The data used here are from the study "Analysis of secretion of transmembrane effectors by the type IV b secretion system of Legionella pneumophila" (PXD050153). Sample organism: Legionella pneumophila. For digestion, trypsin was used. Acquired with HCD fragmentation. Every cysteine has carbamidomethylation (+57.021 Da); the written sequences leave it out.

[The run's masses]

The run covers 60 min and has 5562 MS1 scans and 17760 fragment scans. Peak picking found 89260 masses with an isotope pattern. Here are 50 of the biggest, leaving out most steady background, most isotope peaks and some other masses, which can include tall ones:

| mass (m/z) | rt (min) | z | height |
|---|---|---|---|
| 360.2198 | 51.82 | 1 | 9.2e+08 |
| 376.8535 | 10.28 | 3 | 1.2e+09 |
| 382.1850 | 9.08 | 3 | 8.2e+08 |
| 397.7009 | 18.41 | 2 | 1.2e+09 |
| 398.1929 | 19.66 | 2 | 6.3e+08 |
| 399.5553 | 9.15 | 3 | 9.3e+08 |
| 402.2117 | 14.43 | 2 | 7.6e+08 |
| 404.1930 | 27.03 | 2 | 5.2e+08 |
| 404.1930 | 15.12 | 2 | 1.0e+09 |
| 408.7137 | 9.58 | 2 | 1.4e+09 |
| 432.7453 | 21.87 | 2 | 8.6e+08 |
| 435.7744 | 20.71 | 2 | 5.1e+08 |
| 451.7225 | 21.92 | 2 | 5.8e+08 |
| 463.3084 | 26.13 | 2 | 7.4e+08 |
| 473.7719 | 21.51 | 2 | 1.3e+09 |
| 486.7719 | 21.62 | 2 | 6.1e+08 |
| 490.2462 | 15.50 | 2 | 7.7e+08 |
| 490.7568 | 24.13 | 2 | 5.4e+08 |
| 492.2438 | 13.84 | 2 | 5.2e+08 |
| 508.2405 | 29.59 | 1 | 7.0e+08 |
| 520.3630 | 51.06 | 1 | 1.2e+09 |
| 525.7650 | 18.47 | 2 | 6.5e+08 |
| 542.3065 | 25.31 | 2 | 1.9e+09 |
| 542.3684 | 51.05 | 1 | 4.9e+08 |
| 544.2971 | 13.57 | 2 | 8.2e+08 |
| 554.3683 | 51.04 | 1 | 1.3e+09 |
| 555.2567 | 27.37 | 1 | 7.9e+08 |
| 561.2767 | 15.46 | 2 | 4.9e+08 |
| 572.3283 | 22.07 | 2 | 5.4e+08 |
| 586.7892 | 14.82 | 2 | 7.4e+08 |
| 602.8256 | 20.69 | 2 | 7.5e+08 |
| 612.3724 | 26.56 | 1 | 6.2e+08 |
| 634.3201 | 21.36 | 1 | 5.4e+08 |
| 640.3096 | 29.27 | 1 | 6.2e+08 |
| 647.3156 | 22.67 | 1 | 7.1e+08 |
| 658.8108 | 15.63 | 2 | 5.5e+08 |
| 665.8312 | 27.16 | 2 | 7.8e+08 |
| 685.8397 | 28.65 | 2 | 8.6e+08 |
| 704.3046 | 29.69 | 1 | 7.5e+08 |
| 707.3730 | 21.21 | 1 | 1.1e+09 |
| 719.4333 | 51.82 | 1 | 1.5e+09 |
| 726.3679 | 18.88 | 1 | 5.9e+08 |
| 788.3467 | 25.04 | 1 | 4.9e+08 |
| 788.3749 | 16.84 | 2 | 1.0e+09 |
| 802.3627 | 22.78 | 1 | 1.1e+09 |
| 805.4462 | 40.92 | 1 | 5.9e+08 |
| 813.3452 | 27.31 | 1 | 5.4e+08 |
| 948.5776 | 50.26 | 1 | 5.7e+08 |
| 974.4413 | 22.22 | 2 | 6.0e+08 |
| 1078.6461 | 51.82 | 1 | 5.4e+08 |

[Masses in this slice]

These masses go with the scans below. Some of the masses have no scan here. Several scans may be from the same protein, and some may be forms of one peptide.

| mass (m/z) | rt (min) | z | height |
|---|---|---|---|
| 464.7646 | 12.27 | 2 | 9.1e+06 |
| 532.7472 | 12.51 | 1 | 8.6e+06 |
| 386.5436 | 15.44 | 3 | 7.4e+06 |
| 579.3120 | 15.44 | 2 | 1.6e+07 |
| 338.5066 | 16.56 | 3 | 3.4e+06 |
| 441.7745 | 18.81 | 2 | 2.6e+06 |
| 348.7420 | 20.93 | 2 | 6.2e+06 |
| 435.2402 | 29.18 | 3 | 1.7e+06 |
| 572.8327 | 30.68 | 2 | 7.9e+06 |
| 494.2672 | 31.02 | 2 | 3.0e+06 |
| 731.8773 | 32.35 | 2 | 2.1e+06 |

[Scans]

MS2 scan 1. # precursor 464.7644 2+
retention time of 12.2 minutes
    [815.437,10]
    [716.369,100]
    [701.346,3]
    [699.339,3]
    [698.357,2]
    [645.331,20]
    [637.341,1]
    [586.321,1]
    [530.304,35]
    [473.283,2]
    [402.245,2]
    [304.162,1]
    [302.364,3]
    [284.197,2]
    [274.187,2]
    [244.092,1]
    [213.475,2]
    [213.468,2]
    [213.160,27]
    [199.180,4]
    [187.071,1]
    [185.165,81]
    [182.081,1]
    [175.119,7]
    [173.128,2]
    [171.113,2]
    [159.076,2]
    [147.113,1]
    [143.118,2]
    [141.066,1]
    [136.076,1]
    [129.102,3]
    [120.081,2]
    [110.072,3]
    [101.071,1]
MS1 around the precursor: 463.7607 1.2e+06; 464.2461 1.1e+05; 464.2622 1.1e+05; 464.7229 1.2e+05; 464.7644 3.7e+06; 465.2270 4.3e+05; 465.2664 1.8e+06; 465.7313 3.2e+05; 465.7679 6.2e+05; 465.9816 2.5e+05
Likeliest peptide: LVADGAQVR
Chance of being right: 0.99
Next best: n/a
Annotation: 175.119 = y1, 274.187 = y2, 402.245 = y3, 473.283 = y4, 530.304 = y5, 645.331 = y6, 716.369 = y7, 815.437 = y8, 213.160 = b2, 284.197 = b3, 698.357 = y7-H2O, 699.339 = y7-NH3, 185.165 = a2, 143.118 = int. VA-CO, 159.076 = int. AD-CO, 171.113 = int. VA, 187.071 = int. AD, 244.092 = int. ADG, 101.071 = imm. Q

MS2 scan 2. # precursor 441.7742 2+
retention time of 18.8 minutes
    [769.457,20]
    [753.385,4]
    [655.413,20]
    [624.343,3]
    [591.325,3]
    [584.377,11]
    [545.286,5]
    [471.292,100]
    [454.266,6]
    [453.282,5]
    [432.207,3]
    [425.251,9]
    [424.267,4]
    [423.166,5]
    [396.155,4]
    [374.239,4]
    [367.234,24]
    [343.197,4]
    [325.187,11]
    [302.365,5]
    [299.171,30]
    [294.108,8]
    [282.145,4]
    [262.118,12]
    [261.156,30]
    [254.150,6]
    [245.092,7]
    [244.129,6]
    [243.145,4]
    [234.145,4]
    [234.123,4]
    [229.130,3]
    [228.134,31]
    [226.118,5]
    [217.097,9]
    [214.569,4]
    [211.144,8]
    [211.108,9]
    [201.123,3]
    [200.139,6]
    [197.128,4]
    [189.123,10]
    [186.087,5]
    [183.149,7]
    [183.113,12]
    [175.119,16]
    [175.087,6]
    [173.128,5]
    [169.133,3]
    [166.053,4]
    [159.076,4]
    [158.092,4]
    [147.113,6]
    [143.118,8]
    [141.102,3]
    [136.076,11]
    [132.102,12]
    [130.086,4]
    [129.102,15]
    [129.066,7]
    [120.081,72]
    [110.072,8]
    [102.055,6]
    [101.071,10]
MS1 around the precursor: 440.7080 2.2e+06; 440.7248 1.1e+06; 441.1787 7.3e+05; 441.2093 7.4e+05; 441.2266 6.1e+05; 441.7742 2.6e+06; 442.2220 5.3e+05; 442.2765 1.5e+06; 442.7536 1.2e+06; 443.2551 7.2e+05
Likeliest peptide: INAIPINK
Chance of being right: 0.99
Next best: n/a
Annotation: 147.113 = y1, 261.156 = y2, 374.239 = y3, 471.292 = y4, 584.377 = y5, 655.413 = y6, 769.457 = y7, 228.134 = b2, 299.171 = b3, 129.102 = y1-H2O, 130.086 = y1-NH3, 243.145 = y2-H2O, 244.129 = y2-NH3, 453.282 = y4-H2O, 454.266 = y4-NH3, 211.108 = b2-NH3, 282.145 = b3-NH3, 200.139 = a2, 158.092 = int. NA-CO, 183.149 = int. IP-CO, 186.087 = int. NA, 211.144 = int. IP, 325.187 = int. PIN

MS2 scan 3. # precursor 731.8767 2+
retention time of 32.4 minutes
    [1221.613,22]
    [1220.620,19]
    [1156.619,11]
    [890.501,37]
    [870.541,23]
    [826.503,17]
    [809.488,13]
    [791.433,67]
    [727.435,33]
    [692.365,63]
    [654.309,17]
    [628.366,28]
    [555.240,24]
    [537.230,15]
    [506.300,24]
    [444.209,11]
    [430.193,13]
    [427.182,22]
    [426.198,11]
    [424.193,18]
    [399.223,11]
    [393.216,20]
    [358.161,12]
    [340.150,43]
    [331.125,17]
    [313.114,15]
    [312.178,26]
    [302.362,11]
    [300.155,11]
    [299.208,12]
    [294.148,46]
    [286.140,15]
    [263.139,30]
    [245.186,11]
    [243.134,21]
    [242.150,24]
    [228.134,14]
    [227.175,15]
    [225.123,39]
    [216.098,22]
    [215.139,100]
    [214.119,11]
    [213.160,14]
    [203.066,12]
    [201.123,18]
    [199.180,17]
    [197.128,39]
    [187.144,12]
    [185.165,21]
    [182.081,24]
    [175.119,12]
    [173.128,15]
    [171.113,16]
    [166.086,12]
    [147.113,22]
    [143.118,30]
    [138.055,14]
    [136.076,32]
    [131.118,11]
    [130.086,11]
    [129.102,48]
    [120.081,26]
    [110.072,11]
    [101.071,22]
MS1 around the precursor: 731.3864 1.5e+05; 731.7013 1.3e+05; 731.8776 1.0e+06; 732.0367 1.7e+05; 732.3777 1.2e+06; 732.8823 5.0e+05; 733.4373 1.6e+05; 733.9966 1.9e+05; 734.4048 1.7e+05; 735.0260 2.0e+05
Likeliest peptide: EIDSQVVGELVM(+15.99)K
Chance of being right: 0.99
Next best: n/a
Annotation: 147.113 = y1, 294.148 = y2, 393.216 = y3, 506.300 = y4, 692.365 = y6, 791.433 = y7, 890.501 = y8, 1220.620 = y11, 243.134 = b2, 358.161 = b3, 129.102 = y1-H2O, 130.086 = y1-NH3, 628.366 = y6-CH4SO, 727.435 = y7-CH4SO, 826.503 = y8-CH4SO, 1156.619 = y11-CH4SO, 225.123 = b2-H2O, 340.150 = b3-H2O, 427.182 = b4-H2O, 555.240 = b5-H2O, 654.309 = b6-H2O, 215.139 = a2, 185.165 = int. LV-CO, 203.066 = int. DS, 213.160 = int. LV, 216.098 = int. SQ, 228.134 = int. QV, 286.140 = int. VGE, 300.155 = int. GEL, 313.114 = int. DSQ-H2O, 331.125 = int. DSQ, 399.223 = int. VGEL, 430.193 = int. DSQV, 444.209 = int. IDSQ, 101.071 = imm. Q, 1221.613 = y11 isotope

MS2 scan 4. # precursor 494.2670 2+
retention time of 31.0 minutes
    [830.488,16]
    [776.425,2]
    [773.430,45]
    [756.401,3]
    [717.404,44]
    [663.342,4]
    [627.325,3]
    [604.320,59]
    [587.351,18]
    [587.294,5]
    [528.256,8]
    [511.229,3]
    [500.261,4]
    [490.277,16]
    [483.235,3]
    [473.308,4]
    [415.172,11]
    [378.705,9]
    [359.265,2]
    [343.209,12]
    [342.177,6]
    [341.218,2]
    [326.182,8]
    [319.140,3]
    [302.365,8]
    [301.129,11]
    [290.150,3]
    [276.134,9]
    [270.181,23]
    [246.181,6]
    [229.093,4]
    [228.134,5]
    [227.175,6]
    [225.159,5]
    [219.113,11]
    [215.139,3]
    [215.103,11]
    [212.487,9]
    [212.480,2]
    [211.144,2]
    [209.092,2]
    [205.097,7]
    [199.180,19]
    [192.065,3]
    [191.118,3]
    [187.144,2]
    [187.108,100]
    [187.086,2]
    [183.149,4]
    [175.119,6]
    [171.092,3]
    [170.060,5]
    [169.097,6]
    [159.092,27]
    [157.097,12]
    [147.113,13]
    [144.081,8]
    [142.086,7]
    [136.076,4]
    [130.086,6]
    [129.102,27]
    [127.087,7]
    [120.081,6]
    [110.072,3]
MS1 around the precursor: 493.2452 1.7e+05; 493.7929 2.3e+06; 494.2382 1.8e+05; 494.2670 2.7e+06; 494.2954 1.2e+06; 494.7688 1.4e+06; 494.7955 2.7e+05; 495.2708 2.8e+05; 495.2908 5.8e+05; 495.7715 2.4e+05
Likeliest peptide: DVWNNIVK
Chance of being right: 0.95
Next best: n/a
Annotation: 147.113 = y1, 246.181 = y2, 359.265 = y3, 473.308 = y4, 587.351 = y5, 773.430 = y6, 215.103 = b2, 129.102 = y1-H2O, 130.086 = y1-NH3, 756.401 = y6-NH3, 378.705 = y6-NH3++, 187.108 = a2, 342.177 = int. NNI, 415.172 = int. WNN, 528.256 = int. WNNI, 159.092 = imm. W

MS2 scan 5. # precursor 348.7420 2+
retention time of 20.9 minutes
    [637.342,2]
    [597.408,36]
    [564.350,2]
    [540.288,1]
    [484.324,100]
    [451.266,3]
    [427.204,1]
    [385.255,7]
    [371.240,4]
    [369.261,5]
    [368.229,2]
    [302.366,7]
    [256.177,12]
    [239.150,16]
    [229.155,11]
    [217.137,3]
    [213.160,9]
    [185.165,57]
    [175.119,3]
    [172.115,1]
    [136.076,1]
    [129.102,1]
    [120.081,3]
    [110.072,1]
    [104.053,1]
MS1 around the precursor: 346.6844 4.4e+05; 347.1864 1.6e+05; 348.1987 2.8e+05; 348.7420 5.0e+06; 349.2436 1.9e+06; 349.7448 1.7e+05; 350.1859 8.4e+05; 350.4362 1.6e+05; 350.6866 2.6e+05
Likeliest peptide: no reliable match

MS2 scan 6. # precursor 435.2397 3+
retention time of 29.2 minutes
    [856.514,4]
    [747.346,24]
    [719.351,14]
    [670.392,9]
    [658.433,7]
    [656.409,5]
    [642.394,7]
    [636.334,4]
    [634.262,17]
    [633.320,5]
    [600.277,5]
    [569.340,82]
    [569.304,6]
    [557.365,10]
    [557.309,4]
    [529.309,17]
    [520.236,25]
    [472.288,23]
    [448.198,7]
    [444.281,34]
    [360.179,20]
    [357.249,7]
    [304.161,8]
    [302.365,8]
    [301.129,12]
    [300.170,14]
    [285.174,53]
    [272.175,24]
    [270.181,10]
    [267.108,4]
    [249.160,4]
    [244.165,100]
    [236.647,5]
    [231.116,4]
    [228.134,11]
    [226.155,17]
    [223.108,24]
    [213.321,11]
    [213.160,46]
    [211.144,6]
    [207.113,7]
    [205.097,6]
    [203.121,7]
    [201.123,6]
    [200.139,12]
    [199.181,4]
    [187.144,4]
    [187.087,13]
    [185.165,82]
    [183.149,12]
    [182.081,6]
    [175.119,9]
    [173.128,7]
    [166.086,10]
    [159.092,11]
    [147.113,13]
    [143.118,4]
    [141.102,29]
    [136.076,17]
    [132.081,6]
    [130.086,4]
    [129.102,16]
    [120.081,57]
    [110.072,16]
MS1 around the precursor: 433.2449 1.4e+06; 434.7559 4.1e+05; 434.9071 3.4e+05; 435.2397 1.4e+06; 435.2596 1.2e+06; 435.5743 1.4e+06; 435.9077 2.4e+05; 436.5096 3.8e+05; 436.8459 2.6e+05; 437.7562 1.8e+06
Likeliest peptide: FYHEGLISLPK
Chance of being right: 0.99
Next best: n/a
Annotation: 147.113 = y1, 244.165 = y2, 357.249 = y3, 444.281 = y4, 557.365 = y5, 856.514 = y8, 448.198 = b3, 634.262 = b5, 747.346 = b6, 129.102 = y1-H2O, 130.086 = y1-NH3, 226.155 = y2-H2O, 270.181 = y5-H2O++, 719.351 = a6, 110.072 = imm. H, 120.081 = imm. F, 136.076 = imm. Y

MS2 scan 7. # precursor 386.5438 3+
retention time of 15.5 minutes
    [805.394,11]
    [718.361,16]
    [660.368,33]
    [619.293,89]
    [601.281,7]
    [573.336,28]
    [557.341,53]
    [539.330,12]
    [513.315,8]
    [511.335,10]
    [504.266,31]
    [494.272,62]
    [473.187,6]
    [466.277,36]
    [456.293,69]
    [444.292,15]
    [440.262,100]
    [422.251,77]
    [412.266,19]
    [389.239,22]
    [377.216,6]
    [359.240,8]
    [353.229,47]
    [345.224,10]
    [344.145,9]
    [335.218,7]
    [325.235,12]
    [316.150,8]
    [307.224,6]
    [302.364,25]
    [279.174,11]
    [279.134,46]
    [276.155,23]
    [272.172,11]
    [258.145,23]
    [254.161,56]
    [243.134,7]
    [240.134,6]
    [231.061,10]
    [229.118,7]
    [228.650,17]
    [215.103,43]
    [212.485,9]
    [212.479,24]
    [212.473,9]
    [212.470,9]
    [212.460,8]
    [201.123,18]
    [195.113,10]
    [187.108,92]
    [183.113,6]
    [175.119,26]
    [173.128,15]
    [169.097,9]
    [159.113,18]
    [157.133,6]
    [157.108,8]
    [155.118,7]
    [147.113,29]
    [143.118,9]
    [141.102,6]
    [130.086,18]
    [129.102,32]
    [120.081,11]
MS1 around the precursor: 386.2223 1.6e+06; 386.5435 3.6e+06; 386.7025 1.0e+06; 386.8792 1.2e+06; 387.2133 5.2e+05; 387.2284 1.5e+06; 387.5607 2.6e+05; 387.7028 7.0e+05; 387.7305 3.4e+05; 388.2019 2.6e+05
Likeliest peptide: RPVSVDDLEK
Chance of being right: 0.99
Next best: n/a
Annotation: 147.113 = y1, 276.155 = y2, 389.239 = y3, 504.266 = y4, 619.293 = y5, 718.361 = y6, 805.394 = y7, 254.161 = b2, 353.229 = b3, 440.262 = b4, 539.330 = b5, 129.102 = y1-H2O, 130.086 = y1-NH3, 258.145 = y2-H2O, 601.281 = y5-H2O, 335.218 = b3-H2O, 422.251 = b4-H2O, 325.235 = a3, 412.266 = a4, 511.335 = a5, 344.145 = int. DDL, 473.187 = int. DDLE

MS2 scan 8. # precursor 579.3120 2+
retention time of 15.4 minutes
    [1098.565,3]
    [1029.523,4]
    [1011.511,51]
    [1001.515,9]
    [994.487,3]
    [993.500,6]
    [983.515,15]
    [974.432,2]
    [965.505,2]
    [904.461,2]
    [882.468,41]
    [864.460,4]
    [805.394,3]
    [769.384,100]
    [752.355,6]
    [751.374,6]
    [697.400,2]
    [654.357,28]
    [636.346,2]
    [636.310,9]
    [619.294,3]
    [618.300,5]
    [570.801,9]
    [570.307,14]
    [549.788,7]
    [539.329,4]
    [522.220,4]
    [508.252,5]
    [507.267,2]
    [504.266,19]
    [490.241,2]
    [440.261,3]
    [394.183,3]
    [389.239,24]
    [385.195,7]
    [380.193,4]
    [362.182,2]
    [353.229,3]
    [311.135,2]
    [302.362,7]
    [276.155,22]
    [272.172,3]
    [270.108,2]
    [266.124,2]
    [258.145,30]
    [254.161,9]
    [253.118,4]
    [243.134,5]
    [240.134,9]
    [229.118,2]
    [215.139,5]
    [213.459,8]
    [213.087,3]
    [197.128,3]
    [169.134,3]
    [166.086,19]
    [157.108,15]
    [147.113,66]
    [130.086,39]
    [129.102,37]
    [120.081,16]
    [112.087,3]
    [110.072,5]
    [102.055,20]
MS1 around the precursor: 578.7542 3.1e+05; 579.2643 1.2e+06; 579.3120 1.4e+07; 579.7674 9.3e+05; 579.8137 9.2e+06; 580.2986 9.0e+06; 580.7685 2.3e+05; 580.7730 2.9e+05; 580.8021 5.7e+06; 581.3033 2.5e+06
The same neutral mass as scan 7, at another charge and at about the same time. Recurring here: that scan's b4, b5, y1, y2, y3, y4, y5 and y7.
Likeliest peptide: RPVSVDDLEK
Chance of being right: 0.99
Next best: n/a
Annotation: 147.113 = y1, 276.155 = y2, 389.239 = y3, 504.266 = y4, 619.294 = y5, 805.394 = y7, 904.461 = y8, 1001.515 = y9, 254.161 = b2, 353.229 = b3, 440.261 = b4, 539.329 = b5, 654.357 = b6, 769.384 = b7, 385.195 = b7++, 882.468 = b8, 1011.511 = b9, 129.102 = y1-H2O, 130.086 = y1-NH3, 258.145 = y2-H2O, 636.346 = b6-H2O, 751.374 = b7-H2O, 752.355 = b7-NH3, 864.460 = b8-H2O, 993.500 = b9-H2O, 994.487 = b9-NH3, 983.515 = a9, 570.307 = precursor-H2O++, 570.801 = precursor-NH3++, 169.134 = int. PV-CO, 197.128 = int. PV, 215.139 = int. LE-CO, 229.118 = int. DL, 243.134 = int. LE, 102.055 = imm. E, 112.087 = imm. R-NH3

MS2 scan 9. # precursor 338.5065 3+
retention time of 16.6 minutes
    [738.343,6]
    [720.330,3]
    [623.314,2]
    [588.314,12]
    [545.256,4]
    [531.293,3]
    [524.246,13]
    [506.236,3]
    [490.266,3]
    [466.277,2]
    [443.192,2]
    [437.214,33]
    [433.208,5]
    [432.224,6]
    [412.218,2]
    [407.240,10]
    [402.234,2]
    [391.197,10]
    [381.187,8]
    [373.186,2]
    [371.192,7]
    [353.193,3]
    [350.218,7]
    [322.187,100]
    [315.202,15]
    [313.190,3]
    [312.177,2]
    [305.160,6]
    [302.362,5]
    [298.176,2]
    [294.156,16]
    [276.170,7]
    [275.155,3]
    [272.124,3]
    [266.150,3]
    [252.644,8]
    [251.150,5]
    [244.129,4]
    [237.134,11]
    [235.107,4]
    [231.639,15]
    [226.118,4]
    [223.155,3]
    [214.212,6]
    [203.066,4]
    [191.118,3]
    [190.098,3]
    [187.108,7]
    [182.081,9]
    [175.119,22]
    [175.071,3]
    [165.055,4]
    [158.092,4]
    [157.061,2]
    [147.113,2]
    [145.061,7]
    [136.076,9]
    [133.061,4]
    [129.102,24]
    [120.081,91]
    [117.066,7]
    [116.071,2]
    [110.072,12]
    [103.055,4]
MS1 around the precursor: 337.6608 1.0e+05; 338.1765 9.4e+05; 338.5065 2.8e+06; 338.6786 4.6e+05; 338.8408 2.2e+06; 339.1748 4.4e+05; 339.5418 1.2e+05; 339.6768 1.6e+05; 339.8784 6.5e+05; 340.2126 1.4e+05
Likeliest peptide: FKDVSDFR
Chance of being right: 0.99
Next best: n/a
Annotation: 175.119 = y1, 322.187 = y2, 437.214 = y3, 524.246 = y4, 623.314 = y5, 738.343 = y6, 276.170 = b2, 391.197 = b3, 490.266 = b4, 158.092 = y1-NH3, 305.160 = y2-NH3, 506.236 = y4-H2O, 720.330 = y6-H2O, 373.186 = b3-H2O, 175.071 = int. SD-CO, 187.108 = int. VS, 203.066 = int. SD, 244.129 = int. KD, 120.081 = imm. F

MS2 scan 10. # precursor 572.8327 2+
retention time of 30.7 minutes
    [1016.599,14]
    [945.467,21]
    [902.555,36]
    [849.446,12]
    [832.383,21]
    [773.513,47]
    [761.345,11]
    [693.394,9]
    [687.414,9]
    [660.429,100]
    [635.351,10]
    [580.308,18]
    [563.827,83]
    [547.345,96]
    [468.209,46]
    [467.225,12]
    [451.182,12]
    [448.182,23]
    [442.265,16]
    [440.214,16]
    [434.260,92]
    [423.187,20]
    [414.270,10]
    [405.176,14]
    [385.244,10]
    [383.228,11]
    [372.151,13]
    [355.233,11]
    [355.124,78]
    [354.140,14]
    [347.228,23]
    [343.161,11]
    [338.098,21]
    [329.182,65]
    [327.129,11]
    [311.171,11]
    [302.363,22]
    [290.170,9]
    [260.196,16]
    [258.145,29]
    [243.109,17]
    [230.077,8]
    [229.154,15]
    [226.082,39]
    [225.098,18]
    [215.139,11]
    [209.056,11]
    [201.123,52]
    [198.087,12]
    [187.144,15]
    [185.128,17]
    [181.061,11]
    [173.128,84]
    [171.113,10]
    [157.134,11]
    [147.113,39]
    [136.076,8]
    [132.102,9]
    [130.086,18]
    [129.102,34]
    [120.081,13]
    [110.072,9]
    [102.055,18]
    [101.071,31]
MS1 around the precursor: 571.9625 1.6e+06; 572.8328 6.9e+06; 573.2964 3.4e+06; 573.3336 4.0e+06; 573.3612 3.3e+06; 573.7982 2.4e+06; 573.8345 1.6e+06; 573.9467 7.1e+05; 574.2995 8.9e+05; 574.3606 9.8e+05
Likeliest peptide: QNELLISSLK
Chance of being right: 0.99
Next best: n/a
Annotation: 147.113 = y1, 260.196 = y2, 347.228 = y3, 434.260 = y4, 547.345 = y5, 660.429 = y6, 773.513 = y7, 902.555 = y8, 1016.599 = y9, 243.109 = b2, 372.151 = b3, 129.102 = y1-H2O, 130.086 = y1-NH3, 225.098 = b2-H2O, 226.082 = b2-NH3, 354.140 = b3-H2O, 355.124 = b3-NH3, 467.225 = b4-H2O, 468.209 = b4-NH3, 580.308 = b5-H2O, 693.394 = b6-H2O, 101.071 = a1, 563.827 = precursor-H2O++, 102.055 = imm. E
Probably mixed in: TVIAEALHYE, charge 2, m/z 573.30; its peaks: 201.123 = b2, 385.244 = b4, 448.182 = y3, 761.345 = y6, 832.383 = y7, 945.467 = y8

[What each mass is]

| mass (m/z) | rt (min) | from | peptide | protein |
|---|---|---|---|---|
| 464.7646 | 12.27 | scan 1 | LVADGAQVR | nrdR |
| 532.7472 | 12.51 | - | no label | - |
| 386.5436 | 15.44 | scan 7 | RPVSVDDLEK | nrdR |
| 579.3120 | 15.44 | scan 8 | RPVSVDDLEK | nrdR |
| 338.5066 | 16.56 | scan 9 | FKDVSDFR | nrdR |
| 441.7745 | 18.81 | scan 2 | INAIPINK | lem28 |
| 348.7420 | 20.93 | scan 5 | no label | - |
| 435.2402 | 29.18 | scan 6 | FYHEGLISLPK | lem28 |
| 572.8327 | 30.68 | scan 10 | QNELLISSLK | Chemotaxis methyl-accepting receptor HlyB-like 4HB MCP domain-containing protein (A0A133WX94) |
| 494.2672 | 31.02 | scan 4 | DVWNNIVK | Chemotaxis methyl-accepting receptor HlyB-like 4HB MCP domain-containing protein (A0A133WX94) |
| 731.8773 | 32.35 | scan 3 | EIDSQVVGELVM(+15.99)K | nrdR |

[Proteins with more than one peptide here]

- Scans 1, 3, 7, 8 and 9: 4 peptides of Transcriptional repressor NrdR (nrdR, Q5ZXK5). These scans cover residues 18-26, 77-86, 102-114 and 134-141 of its 155 residues.
- Scans 2 and 6: 2 peptides of Dot/Icm T4SS effector Lem28 (lem28, A0AAN5PGV2). These scans cover residues 168-175 and 298-308 of its 434 residues.
- Scans 4 and 10: 2 peptides of Chemotaxis methyl-accepting receptor HlyB-like 4HB MCP domain-containing protein (C3928_10780, A0A133WX94). These scans cover residues 38-47 and 59-66 of its 173 residues.